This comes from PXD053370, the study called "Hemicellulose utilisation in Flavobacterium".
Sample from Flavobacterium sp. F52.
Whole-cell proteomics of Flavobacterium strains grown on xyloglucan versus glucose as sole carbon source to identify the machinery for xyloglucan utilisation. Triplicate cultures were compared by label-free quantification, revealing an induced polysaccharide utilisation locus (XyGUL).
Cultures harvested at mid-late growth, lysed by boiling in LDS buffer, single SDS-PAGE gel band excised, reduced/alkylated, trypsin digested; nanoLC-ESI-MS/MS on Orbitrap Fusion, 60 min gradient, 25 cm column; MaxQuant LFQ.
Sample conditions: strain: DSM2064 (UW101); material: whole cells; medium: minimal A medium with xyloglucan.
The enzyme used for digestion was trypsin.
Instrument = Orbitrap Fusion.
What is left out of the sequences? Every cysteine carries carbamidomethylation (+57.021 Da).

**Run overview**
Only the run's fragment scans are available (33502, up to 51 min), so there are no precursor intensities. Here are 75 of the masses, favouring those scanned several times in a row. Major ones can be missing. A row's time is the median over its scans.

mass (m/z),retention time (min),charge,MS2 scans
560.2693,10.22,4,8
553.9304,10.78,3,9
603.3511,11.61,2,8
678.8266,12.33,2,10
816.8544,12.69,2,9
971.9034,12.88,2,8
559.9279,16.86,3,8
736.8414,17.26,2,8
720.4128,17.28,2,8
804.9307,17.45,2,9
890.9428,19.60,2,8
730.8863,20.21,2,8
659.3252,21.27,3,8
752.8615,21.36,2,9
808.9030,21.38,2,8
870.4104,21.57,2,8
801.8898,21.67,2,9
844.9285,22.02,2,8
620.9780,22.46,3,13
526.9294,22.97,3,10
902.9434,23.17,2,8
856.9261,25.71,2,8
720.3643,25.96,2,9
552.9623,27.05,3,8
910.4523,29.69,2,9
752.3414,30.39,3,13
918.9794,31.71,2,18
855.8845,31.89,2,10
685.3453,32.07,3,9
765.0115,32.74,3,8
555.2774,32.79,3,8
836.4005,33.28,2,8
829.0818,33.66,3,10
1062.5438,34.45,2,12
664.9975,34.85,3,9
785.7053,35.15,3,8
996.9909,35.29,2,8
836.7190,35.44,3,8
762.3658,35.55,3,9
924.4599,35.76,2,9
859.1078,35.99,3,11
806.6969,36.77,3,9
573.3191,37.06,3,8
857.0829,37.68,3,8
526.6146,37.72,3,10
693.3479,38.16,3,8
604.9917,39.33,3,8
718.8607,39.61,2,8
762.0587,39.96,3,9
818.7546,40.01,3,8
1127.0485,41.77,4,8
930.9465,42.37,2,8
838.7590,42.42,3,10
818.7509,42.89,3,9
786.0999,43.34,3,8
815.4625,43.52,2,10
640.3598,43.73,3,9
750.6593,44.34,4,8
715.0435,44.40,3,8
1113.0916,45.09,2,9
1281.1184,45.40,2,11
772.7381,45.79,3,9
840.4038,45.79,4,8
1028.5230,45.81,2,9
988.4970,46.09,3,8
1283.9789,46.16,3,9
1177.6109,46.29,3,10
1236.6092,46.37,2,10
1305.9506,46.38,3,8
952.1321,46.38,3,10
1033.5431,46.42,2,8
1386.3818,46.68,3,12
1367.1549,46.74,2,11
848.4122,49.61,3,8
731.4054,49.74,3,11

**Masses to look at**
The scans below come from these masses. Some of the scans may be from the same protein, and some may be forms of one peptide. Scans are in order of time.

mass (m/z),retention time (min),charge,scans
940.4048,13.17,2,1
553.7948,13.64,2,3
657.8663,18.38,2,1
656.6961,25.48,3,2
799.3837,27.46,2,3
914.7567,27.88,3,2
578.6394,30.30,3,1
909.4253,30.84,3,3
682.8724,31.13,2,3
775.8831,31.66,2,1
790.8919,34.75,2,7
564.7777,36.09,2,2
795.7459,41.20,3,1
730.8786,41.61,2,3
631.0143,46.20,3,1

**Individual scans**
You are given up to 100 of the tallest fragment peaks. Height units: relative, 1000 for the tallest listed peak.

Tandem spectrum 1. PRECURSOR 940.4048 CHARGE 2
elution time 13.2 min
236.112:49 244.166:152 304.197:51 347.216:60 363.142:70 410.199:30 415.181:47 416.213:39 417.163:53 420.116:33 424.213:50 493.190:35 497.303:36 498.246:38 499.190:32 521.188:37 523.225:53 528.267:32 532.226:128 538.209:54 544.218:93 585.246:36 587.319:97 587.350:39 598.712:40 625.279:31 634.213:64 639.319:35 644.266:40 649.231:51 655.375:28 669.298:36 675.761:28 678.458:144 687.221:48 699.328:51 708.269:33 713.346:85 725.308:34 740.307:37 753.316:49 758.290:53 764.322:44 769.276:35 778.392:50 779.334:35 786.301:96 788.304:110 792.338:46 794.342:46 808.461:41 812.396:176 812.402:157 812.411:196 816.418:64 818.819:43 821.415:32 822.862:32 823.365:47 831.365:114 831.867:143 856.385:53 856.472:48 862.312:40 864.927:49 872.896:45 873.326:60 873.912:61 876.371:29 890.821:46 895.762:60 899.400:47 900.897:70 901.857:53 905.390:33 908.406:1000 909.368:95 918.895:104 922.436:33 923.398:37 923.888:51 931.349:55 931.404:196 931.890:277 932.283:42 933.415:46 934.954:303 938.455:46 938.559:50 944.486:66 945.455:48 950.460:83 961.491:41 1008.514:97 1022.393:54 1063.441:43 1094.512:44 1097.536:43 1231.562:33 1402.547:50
Assignments: no ion series assigned
Top candidate: unassigned

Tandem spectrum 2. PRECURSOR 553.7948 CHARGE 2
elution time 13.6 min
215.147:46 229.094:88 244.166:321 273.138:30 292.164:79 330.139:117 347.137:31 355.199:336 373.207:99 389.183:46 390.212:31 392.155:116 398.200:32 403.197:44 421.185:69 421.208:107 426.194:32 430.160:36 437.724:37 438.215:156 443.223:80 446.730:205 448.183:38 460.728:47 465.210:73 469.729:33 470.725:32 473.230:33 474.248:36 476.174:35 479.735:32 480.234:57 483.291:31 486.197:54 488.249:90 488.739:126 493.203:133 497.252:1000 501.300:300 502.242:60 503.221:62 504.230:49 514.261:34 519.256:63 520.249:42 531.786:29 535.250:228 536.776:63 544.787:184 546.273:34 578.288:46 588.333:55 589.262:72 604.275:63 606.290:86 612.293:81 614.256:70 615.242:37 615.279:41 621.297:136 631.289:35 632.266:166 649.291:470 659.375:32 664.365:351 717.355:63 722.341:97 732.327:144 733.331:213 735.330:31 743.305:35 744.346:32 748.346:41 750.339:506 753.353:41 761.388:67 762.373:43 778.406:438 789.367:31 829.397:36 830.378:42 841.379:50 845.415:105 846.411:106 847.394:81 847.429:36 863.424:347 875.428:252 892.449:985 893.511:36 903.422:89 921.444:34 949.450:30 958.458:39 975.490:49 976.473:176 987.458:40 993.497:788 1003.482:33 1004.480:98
Assignments: {"244.166": "y(2)", "373.207": "y(3)", "501.300": "y(4)", "664.365": "y(5)", "778.406": "y(6)", "892.449": "y(7)", "446.730": "y(7)^2", "993.497": "y(8)", "497.252": "y(8)^2", "443.223": "b(4)", "606.290": "b(5)", "863.424": "b(7)", "355.199": "y(3)-H2O", "483.291": "y(4)-H2O", "761.388": "y(6)-NH3", "875.428": "y(7)-NH3", "437.724": "y(7)-H2O^2", "438.215": "y(7)-NH3^2", "975.490": "y(8)-H2O", "976.473": "y(8)-NH3", "488.249": "y(8)-H2O^2", "488.739": "y(8)-NH3^2", "426.194": "b(4)-NH3", "589.262": "b(5)-NH3", "717.355": "b(6)-NH3", "845.415": "b(7)-H2O", "578.288": "a(5)", "544.787": "p-H2O^2", "229.094": "int(NN)", "292.164": "int(YK)", "330.139": "int(TNN)", "392.155": "int(NNY)", "403.197": "int(YKE-H2O)", "421.208": "int(YKE)", "493.203": "int(TNNY)", "520.249": "int(NNYK)", "535.250": "int(NYKE)"}
Top candidate: ITNNYKEPK (0.99)

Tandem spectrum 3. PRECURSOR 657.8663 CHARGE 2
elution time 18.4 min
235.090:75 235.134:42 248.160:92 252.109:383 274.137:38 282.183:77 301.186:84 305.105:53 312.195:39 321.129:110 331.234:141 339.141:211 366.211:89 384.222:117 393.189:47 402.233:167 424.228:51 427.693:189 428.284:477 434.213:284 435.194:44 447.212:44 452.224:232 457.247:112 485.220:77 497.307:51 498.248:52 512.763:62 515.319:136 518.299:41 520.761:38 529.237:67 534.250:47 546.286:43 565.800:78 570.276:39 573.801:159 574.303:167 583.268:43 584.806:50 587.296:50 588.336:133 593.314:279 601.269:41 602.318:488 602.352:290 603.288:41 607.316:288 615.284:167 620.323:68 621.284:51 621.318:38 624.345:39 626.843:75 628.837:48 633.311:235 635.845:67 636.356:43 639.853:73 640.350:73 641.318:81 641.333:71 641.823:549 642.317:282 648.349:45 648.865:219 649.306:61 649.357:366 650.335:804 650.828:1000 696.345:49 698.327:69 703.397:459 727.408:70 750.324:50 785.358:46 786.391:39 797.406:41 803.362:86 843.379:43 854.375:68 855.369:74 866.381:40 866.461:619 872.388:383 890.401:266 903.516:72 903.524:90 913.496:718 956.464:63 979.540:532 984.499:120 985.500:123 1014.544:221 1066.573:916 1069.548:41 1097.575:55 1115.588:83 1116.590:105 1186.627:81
Assignments: {"331.234": "y(3)", "588.336": "y(6)", "913.496": "y(9)", "457.247": "y(9)^2", "1014.544": "y(10)", "1115.588": "y(11)", "1186.627": "y(12)", "301.186": "b(3)", "402.233": "b(4)", "727.408": "b(7)", "984.499": "b(10)", "1097.575": "b(11)", "584.806": "b(12)^2", "384.222": "b(4)-H2O", "648.865": "p-H2O^2", "649.357": "p-NH3^2", "985.500": "b(10) M+1", "1116.590": "y(11) M+1"}
Top candidate: KATTPEVAADLAK (0.99)

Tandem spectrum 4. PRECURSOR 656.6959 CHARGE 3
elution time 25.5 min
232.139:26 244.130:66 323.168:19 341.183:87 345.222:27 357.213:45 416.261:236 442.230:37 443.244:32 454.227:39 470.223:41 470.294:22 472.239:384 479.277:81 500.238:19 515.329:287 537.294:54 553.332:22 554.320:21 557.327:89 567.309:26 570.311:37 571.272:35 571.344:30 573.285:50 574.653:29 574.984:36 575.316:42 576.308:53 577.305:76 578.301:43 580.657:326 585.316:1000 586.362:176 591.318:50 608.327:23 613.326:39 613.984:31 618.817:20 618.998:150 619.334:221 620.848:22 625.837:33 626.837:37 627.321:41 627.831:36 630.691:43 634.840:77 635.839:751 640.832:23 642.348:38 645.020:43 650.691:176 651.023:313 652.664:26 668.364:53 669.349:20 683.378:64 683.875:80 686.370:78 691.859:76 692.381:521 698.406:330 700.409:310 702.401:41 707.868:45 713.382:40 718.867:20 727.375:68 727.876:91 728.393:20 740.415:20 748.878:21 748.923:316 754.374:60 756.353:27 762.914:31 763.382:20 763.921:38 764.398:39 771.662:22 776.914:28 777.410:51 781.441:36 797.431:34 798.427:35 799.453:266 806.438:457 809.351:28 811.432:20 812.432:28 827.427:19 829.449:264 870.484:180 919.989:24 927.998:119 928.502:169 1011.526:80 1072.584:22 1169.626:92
Assignments: {"232.139": "y(2)", "345.222": "y(3)", "416.261": "y(4)", "515.329": "y(5)", "586.362": "y(6)", "700.409": "y(7)", "829.449": "y(8)", "479.277": "y(9)^2", "1072.584": "y(10)", "1169.626": "y(11)", "635.839": "y(12)^2", "692.381": "y(13)^2", "748.923": "y(14)^2", "806.438": "y(15)^2", "870.484": "y(16)^2", "580.657": "y(16)^3", "927.998": "y(17)^2", "618.998": "y(17)^3", "357.213": "b(3)", "472.239": "b(4)", "585.316": "b(5)", "698.406": "b(6)", "799.453": "b(7)", "1011.526": "b(9)", "570.311": "b(10)^2", "634.840": "b(11)^2", "691.859": "b(12)^2", "727.375": "b(13)^2", "776.914": "b(14)^2", "812.432": "b(15)^2", "683.378": "y(7)-NH3", "811.432": "y(8)-H2O", "576.308": "y(11)-H2O^2", "626.837": "y(12)-H2O^2", "627.321": "y(12)-NH3^2", "683.875": "y(13)-NH3^2", "740.415": "y(14)-NH3^2", "797.431": "y(15)-H2O^2", "454.227": "b(4)-H2O", "567.309": "b(5)-H2O", "781.441": "b(7)-H2O", "625.837": "b(11)-H2O^2", "718.867": "b(13)-NH3^2", "557.327": "a(5)", "650.691": "p-H2O^3", "651.023": "p-NH3^3", "244.130": "int(DK)", "341.183": "int(PDK)", "442.230": "int(TPDK)", "470.223": "int(PDKE)", "470.294": "int(KDII)", "619.334": "y(17)^3 M+1", "727.876": "b(13)^2 M+1", "777.410": "b(14)^2 M+1", "928.502": "y(17)^2 M+1"}
Top candidate: LDKDIITPDKENAVALGR (0.99)

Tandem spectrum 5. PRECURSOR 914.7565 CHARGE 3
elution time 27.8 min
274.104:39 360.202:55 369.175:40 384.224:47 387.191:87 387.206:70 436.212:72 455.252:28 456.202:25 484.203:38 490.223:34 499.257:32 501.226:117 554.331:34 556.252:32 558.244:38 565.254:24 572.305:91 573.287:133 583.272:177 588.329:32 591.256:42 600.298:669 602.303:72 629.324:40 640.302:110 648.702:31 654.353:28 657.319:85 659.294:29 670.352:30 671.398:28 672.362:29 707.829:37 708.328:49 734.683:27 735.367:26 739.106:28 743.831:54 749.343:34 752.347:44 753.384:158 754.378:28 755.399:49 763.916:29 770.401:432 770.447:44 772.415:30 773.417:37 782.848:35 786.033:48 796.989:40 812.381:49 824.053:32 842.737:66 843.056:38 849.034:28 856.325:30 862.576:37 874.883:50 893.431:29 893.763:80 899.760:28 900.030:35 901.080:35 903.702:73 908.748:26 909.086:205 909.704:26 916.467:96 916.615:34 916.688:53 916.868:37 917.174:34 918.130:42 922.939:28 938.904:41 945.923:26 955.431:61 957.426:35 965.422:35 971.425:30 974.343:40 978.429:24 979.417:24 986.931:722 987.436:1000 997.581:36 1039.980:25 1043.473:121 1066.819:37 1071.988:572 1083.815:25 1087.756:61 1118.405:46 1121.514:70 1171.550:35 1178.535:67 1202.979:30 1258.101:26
Assignments: {"360.202": "y(4)", "436.212": "y(8)^2", "707.829": "y(14)^2", "986.931": "y(19)^2", "1043.473": "y(20)^2", "1071.988": "y(21)^2", "1121.514": "y(22)^2", "1178.535": "y(23)^2", "274.104": "b(3)", "387.191": "b(4)", "501.226": "b(5)", "600.298": "b(6)", "657.319": "b(7)", "770.401": "b(8)", "978.429": "y(19)-NH3^2", "1039.980": "y(21)-CH4SO^2", "369.175": "b(4)-H2O", "484.203": "b(5)-NH3", "583.272": "b(6)-NH3", "640.302": "b(7)-NH3", "753.384": "b(8)-NH3", "572.305": "a(6)", "629.324": "a(7)", "908.748": "p-H2O^3", "909.086": "p-NH3^3", "384.224": "int(GLNV)", "708.328": "y(14)^2 M+1", "987.436": "y(19)^2 M+1"}
Top candidate: TDGLNVGLPEGQM[+15.9949]GNSEVGHM[+15.9949]NLGAGR (0.90)
From: 2,3-bisphosphoglycerate-independent phosphoglycerate mutase (gpmI, A0ABY0M3L5, Flavobacterium anhuiense)

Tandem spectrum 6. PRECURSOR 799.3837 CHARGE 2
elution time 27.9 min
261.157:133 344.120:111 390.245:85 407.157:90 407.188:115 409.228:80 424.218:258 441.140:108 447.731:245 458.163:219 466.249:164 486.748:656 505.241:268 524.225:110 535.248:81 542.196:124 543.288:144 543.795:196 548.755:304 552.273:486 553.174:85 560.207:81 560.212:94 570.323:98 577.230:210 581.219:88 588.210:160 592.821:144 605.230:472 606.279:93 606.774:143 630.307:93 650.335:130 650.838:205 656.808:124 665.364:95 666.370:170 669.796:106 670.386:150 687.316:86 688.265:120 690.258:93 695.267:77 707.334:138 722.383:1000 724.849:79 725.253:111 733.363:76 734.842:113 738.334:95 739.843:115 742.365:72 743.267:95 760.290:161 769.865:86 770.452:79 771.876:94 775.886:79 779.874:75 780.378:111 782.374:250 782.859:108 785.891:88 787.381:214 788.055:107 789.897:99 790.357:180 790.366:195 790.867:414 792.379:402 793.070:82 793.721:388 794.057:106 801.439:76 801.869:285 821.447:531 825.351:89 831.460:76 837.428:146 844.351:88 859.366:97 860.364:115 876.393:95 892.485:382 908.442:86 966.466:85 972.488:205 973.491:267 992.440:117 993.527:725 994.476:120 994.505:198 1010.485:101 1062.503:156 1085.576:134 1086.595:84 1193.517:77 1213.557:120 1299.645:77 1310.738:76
Assignments: {"261.157": "y(2)", "424.218": "y(3)", "552.273": "y(4)", "665.364": "y(5)", "722.383": "y(6)", "821.447": "y(7)", "892.485": "y(8)", "993.527": "y(9)", "742.365": "y(13)^2", "344.120": "b(3)", "458.163": "b(4)", "605.230": "b(5)", "876.393": "b(8)", "407.188": "y(3)-NH3", "535.248": "y(4)-NH3", "733.363": "y(13)-H2O^2", "441.140": "b(4)-NH3", "588.210": "b(5)-NH3", "688.265": "b(6)-H2O", "760.290": "b(7)-NH3", "859.366": "b(8)-NH3", "790.366": "p-H2O^2", "790.867": "p-NH3^2"}
Top candidate: NNDNFTAVGIQYNK (0.99)

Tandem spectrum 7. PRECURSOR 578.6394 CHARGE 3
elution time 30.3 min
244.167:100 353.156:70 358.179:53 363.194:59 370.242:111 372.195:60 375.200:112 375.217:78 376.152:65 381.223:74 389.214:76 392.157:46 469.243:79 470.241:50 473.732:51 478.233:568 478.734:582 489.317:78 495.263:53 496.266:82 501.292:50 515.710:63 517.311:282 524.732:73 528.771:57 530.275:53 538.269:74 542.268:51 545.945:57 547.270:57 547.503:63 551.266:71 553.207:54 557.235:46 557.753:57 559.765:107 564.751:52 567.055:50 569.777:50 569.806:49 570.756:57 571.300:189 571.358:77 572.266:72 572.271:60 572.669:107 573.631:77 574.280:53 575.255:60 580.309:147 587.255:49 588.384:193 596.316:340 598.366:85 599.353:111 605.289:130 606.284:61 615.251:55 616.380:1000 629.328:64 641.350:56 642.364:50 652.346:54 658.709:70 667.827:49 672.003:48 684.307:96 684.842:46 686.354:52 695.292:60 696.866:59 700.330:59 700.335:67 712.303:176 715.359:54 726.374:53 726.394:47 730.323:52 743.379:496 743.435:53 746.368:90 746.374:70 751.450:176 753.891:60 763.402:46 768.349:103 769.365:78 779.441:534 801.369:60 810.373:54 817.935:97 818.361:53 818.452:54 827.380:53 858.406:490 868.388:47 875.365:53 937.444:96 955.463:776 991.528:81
Assignments: {"244.167": "y(2)", "381.223": "y(3)", "495.263": "y(4)", "596.316": "y(5)", "743.379": "y(6)", "372.195": "y(6)^2", "858.406": "y(7)", "955.463": "y(8)", "478.233": "y(8)^2", "559.765": "y(9)^2", "370.242": "b(3)", "517.311": "b(4)", "616.380": "b(5)", "779.441": "b(6)", "991.528": "b(8)", "496.266": "b(8)^2", "569.806": "b(9)^2", "363.194": "y(6)-H2O^2", "937.444": "y(8)-H2O", "598.366": "b(5)-H2O", "599.353": "b(5)-NH3", "489.317": "a(4)", "588.384": "a(5)", "751.450": "a(6)", "353.156": "int(TNH)", "375.200": "int(QFV)", "376.152": "int(YPD)", "389.214": "int(IQF)", "712.303": "int(PDFTNH)", "478.734": "y(8)^2 M+1"}
Top candidate: KIQFVYPDFTNHPK (0.99)

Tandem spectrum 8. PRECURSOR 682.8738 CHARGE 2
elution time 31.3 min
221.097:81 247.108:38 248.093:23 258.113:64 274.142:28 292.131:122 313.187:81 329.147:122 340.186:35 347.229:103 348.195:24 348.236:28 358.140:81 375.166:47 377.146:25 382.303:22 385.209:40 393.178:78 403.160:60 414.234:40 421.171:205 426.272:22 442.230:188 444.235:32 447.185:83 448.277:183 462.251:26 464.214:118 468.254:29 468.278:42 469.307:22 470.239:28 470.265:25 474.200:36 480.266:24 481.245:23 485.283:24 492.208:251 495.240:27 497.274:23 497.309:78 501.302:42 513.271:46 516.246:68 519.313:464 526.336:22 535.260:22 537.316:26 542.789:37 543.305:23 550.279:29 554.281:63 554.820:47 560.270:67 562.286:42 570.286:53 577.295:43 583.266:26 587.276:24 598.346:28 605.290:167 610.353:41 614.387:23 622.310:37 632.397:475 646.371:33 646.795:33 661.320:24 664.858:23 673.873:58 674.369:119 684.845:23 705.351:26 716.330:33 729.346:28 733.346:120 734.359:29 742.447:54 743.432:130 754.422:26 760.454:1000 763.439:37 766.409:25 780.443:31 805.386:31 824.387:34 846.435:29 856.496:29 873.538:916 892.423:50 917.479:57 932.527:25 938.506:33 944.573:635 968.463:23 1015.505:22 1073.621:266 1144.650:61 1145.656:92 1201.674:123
Assignments: {"347.229": "y(3)", "448.277": "y(4)", "519.313": "y(5)", "632.397": "y(6)", "760.454": "y(7)", "873.538": "y(8)", "944.573": "y(9)", "1073.621": "y(10)", "537.316": "y(10)^2", "1144.650": "y(11)", "1201.674": "y(12)", "292.131": "b(3)", "421.171": "b(4)", "492.208": "b(5)", "605.290": "b(6)", "733.346": "b(7)", "846.435": "b(8)", "917.479": "b(9)", "501.302": "y(5)-H2O", "614.387": "y(6)-H2O", "742.447": "y(7)-H2O", "743.432": "y(7)-NH3", "403.160": "b(4)-H2O", "474.200": "b(5)-H2O", "587.276": "b(6)-H2O", "716.330": "b(7)-NH3", "393.178": "a(4)", "464.214": "a(5)", "577.295": "a(6)", "705.351": "a(7)", "673.873": "p-H2O^2", "674.369": "p-NH3^2", "274.142": "int(ATT)", "313.187": "int(ALQ)", "329.147": "int(GAEA)", "385.209": "int(AEAL)", "414.234": "int(QIAT)", "426.272": "int(ALQI)", "442.230": "int(EALQ)"}
Top candidate: YGAEALQIATTVK (0.99)

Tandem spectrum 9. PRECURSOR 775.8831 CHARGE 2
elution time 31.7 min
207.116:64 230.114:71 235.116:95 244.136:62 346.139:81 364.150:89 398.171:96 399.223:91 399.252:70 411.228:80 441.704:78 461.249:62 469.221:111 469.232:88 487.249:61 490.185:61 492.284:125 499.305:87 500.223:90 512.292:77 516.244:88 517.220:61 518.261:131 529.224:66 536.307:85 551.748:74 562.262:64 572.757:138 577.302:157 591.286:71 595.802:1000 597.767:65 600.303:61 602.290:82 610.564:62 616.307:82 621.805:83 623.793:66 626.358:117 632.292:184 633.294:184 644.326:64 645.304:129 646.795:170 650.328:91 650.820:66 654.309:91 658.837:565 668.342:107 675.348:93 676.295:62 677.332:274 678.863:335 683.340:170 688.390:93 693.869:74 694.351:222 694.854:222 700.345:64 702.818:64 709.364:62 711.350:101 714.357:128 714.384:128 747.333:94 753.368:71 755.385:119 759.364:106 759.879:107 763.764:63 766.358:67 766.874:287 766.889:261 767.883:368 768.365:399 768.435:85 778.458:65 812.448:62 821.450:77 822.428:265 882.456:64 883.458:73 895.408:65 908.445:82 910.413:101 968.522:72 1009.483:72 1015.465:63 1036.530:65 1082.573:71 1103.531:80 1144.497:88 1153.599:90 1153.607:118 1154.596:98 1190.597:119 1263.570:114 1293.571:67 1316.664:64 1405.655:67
Assignments: {"536.307": "y(4)", "821.450": "y(6)", "411.228": "y(6)^2", "968.522": "y(7)", "1082.573": "y(8)", "1153.599": "y(9)", "577.302": "y(9)^2", "1316.664": "y(10)", "658.837": "y(10)^2", "694.351": "y(11)^2", "398.171": "b(3)", "1015.465": "b(8)", "1144.497": "b(9)", "572.757": "b(9)^2", "650.328": "y(10)-NH3^2", "207.116": "a(2)", "766.874": "p-H2O^2", "694.854": "y(11)^2 M+1", "1154.596": "y(9) M+1"}
Top candidate: YAYANFREEFIK (0.99)

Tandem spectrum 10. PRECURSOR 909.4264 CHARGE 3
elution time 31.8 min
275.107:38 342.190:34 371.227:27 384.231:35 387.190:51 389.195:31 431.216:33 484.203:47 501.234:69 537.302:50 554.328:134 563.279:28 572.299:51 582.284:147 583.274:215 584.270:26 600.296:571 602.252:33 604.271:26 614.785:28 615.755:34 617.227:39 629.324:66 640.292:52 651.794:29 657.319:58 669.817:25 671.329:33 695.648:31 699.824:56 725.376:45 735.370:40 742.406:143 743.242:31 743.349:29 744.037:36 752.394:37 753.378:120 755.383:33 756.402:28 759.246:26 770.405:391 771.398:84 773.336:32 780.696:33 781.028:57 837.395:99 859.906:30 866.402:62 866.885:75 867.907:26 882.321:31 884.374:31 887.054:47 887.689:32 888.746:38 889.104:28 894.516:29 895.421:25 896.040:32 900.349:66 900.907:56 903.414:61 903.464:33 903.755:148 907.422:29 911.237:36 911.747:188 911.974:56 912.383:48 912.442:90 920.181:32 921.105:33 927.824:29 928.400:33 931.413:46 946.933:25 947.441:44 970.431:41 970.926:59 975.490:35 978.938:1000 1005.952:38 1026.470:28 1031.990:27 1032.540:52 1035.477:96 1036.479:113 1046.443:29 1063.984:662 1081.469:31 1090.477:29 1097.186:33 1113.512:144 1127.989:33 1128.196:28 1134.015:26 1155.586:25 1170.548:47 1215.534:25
Against scan 5, this peptide measures about 15.99 Da lighter. The peaks in common include that scan's b(4), b(5), b(6), b(7) and b(8). Shifted by that mass, divided by the ion's charge: scan 5's y(14)^2 to 699.824, y(19)^2 to 978.938, y(20)^2 to 1035.477, y(21)^2 to 1063.984, y(22)^2 to 1113.512.
Assignments: {"912.442": "y(9)", "671.329": "y(13)^2", "699.824": "y(14)^2", "773.336": "y(15)^2", "978.938": "y(19)^2", "1035.477": "y(20)^2", "1063.984": "y(21)^2", "1113.512": "y(22)^2", "1170.548": "y(23)^2", "837.395": "y(25)^3", "387.190": "b(4)", "501.234": "b(5)", "600.296": "b(6)", "657.319": "b(7)", "770.405": "b(8)", "342.190": "y(4)-H2O", "895.421": "y(9)-NH3", "946.933": "y(19)-CH4SO^2", "970.431": "y(19)-NH3^2", "1026.470": "y(20)-H2O^2", "1031.990": "y(21)-CH4SO^2", "484.203": "b(5)-NH3", "582.284": "b(6)-H2O", "583.274": "b(6)-NH3", "640.292": "b(7)-NH3", "752.394": "b(8)-H2O", "753.378": "b(8)-NH3", "1036.479": "b(11)-NH3", "572.299": "a(6)", "629.324": "a(7)", "742.406": "a(8)", "903.414": "p-H2O^3", "903.755": "p-NH3^3", "947.441": "y(19)-CH4SO^2 M+1", "970.926": "y(19)-NH3^2 M+1"}
Top candidate: TDGLNVGLPEGQM[+15.9949]GNSEVGHMNLGAGR (0.90)
From: 2,3-bisphosphoglycerate-independent phosphoglycerate mutase (gpmI, A0ABY0M3L5, Flavobacterium anhuiense)

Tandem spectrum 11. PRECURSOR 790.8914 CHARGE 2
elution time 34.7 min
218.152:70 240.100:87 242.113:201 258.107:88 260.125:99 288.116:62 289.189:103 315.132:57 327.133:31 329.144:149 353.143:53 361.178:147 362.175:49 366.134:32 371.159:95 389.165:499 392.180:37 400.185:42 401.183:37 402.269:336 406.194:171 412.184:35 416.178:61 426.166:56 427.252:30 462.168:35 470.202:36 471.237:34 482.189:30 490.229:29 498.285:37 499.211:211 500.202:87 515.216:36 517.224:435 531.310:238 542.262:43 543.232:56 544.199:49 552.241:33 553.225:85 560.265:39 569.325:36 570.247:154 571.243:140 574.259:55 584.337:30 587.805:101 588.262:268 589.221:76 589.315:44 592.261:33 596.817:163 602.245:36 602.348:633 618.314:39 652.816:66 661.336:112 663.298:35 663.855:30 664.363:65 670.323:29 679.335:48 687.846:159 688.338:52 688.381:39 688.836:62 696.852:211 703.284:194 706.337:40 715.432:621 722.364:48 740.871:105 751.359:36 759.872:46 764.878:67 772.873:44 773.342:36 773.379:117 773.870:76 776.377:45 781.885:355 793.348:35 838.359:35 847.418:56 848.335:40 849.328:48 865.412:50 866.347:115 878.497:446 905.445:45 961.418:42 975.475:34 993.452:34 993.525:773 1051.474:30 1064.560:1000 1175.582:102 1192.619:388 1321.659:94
Assignments: {"218.152": "y(2)", "289.189": "y(3)", "402.269": "y(4)", "531.310": "y(5)", "602.348": "y(6)", "715.432": "y(7)", "878.497": "y(8)", "993.525": "y(9)", "1064.560": "y(10)", "1192.619": "y(11)", "596.817": "y(11)^2", "1321.659": "y(12)", "661.336": "y(12)^2", "696.852": "y(13)^2", "260.125": "b(3)", "389.165": "b(4)", "517.224": "b(5)", "588.262": "b(6)", "703.284": "b(7)", "866.347": "b(8)", "584.337": "y(6)-H2O", "1175.582": "y(11)-NH3", "587.805": "y(11)-H2O^2", "652.816": "y(12)-NH3^2", "687.846": "y(13)-H2O^2", "688.338": "y(13)-NH3^2", "242.113": "b(3)-H2O", "371.159": "b(4)-H2O", "499.211": "b(5)-H2O", "500.202": "b(5)-NH3", "570.247": "b(6)-H2O", "848.335": "b(8)-H2O", "849.328": "b(8)-NH3", "961.418": "b(9)-H2O", "560.265": "a(6)", "838.359": "a(8)", "781.885": "p-H2O^2", "258.107": "int(EQ)", "288.116": "int(SAE)", "329.144": "int(AEQ)", "392.180": "int(DYL)", "400.185": "int(AEQA)", "416.178": "int(SAEQ)", "427.252": "int(LAEL)", "688.836": "y(13)-NH3^2 M+1"}
Top candidate: TSAEQADYLAELAAK (0.99)

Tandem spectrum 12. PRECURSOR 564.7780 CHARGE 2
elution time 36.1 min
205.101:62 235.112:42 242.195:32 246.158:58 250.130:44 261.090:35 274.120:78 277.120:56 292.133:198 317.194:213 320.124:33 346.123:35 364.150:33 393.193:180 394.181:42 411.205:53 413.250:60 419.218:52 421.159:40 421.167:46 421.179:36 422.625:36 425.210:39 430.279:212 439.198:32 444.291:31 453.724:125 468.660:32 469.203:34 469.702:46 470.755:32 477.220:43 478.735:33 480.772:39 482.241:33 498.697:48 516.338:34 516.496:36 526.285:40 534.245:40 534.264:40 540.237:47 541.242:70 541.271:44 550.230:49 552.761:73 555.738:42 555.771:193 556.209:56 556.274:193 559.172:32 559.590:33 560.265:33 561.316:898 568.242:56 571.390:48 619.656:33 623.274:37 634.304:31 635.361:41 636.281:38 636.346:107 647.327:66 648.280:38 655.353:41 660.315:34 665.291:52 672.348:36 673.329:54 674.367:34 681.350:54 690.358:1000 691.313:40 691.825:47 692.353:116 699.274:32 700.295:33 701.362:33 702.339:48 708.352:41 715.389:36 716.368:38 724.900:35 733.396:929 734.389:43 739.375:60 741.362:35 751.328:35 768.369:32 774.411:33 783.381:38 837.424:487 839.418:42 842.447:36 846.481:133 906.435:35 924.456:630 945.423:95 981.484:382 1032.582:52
Assignments: {"246.158": "y(2)", "317.194": "y(3)", "430.279": "y(4)", "561.316": "y(5)", "690.358": "y(6)", "837.424": "y(7)", "419.218": "y(7)^2", "924.456": "y(8)", "981.484": "y(9)", "205.101": "b(2)", "292.133": "b(3)", "439.198": "b(4)", "568.242": "b(5)", "699.274": "b(6)", "413.250": "y(4)-NH3", "672.348": "y(6)-H2O", "673.329": "y(6)-NH3", "906.435": "y(8)-H2O", "453.724": "y(8)-H2O^2", "482.241": "y(9)-H2O^2", "274.120": "b(3)-H2O", "421.179": "b(4)-H2O", "550.230": "b(5)-H2O", "411.205": "a(4)", "555.771": "p-H2O^2", "556.274": "p-NH3^2", "261.090": "int(EM)", "277.120": "int(FE)", "364.150": "int(SFE)"}
Top candidate: FGSFEMLAAR (0.99)

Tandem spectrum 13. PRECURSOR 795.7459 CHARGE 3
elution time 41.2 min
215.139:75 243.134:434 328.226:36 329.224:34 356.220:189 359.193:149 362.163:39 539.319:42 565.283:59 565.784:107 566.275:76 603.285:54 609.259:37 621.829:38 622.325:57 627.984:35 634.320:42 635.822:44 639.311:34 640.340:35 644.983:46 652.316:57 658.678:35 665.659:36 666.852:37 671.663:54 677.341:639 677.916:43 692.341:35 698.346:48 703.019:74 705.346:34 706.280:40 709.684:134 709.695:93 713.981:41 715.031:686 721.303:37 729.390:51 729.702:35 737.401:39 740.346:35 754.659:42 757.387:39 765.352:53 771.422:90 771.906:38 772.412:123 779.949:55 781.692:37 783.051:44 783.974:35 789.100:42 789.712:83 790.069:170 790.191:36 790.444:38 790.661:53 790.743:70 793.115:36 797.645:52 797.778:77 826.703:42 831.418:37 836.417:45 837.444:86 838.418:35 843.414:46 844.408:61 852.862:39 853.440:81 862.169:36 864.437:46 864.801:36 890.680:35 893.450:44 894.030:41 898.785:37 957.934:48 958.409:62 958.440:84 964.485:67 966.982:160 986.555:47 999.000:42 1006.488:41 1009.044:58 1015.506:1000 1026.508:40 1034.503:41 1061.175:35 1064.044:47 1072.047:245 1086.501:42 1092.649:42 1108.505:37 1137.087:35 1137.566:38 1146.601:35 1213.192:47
Assignments: {"359.193": "y(3)", "565.283": "y(10)^2", "621.829": "y(11)^2", "771.422": "y(13)^2", "966.982": "y(16)^2", "1015.506": "y(17)^2", "677.341": "y(17)^3", "1072.047": "y(18)^2", "715.031": "y(18)^3", "243.134": "b(2)", "356.220": "b(3)", "844.408": "b(7)", "964.485": "b(16)^2", "539.319": "y(5)-H2O", "1006.488": "y(17)-H2O^2", "215.139": "a(2)", "328.226": "a(3)", "790.069": "p-NH3^3", "622.325": "y(11)^2 M+1"}
Top candidate: LELPNNYIWLHYTGNVVPDK (0.90)
From: Uncharacterized protein (BB050_00036, A0AAC9CYS2, Flavobacterium anhuiense)

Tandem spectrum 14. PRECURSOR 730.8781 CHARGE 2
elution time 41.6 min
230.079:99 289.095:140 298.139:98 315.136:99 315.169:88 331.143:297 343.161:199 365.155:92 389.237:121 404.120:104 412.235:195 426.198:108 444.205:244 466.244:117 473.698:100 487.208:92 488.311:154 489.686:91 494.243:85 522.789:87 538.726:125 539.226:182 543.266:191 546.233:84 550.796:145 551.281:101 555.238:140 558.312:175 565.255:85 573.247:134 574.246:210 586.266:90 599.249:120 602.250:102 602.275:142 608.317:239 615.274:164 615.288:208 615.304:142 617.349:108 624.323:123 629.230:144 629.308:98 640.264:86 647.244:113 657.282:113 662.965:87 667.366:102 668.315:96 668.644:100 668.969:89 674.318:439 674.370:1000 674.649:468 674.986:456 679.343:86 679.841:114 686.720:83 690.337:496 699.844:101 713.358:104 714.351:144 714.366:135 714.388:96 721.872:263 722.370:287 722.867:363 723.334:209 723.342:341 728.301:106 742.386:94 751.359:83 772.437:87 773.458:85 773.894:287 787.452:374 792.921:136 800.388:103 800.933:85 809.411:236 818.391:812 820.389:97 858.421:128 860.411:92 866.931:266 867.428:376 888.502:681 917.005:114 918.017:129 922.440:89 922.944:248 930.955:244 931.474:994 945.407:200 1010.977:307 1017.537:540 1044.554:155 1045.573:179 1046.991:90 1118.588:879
Assignments: {"389.237": "y(3)", "488.311": "y(4)", "617.349": "y(5)", "674.370": "y(6)", "787.452": "y(7)", "888.502": "y(8)", "1017.537": "y(9)", "1118.588": "y(10)", "230.079": "b(2)", "343.161": "b(3)", "444.205": "b(4)", "573.247": "b(5)", "550.796": "y(10)-H2O^2", "551.281": "y(10)-NH3^2", "426.198": "b(4)-H2O", "555.238": "b(5)-H2O", "315.169": "a(3)", "721.872": "p-H2O^2", "722.370": "p-NH3^2", "722.867": "p-NH3^2 M+1"}
Top candidate: DNITETLGEVLEK (0.99)
From: 2,3-bisphosphoglycerate-independent phosphoglycerate mutase (gpmI, A0ABY0M3L5, Flavobacterium anhuiense)

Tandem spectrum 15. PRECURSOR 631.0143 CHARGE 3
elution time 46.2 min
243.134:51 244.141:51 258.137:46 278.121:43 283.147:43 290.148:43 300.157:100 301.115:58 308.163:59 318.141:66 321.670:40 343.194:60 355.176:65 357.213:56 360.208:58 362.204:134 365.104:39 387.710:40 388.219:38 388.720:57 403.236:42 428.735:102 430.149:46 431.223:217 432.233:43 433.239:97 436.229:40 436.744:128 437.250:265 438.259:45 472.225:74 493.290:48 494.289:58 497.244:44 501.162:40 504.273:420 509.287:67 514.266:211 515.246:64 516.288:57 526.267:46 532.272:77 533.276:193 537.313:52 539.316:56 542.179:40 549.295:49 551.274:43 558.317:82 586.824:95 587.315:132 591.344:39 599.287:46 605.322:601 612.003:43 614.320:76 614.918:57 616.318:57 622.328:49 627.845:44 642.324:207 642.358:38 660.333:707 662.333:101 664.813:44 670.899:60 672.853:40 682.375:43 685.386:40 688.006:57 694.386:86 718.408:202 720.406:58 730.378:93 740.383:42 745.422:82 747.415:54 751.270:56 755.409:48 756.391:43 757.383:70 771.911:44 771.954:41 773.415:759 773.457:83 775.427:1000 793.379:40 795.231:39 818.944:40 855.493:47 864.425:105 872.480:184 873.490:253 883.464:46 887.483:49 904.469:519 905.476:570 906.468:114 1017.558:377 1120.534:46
Assignments: no ion series assigned
Top candidate: no reliable match

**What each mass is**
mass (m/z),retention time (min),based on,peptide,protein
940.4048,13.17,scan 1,no label,-
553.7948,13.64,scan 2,ITNNYKEPK,-
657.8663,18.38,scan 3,KATTPEVAADLAK,-
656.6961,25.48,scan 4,LDKDIITPDKENAVALGR,-
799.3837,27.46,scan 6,NNDNFTAVGIQYNK,-
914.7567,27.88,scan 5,TDGLNVGLPEGQM[+15.9949]GNSEVGHM[+15.9949]NLGAGR,gpmI
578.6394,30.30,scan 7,KIQFVYPDFTNHPK,-
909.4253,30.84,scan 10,TDGLNVGLPEGQM[+15.9949]GNSEVGHMNLGAGR,gpmI
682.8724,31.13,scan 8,YGAEALQIATTVK,-
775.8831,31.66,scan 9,YAYANFREEFIK,-
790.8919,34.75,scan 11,TSAEQADYLAELAAK,-
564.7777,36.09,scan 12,FGSFEMLAAR,-
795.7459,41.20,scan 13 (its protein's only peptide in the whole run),LELPNNYIWLHYTGNVVPDK,Uncharacterized protein (A0AAC9CYS2) (rests on one peptide)
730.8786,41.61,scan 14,DNITETLGEVLEK,gpmI
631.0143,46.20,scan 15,no label,-

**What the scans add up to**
- Scans 5, 10 and 14: 2 peptides of 2,3-bisphosphoglycerate-independent phosphoglycerate mutase (gpmI, A0ABY0M3L5, Flavobacterium anhuiense). These scans cover residues 46-72 and 307-319 of its 505 residues.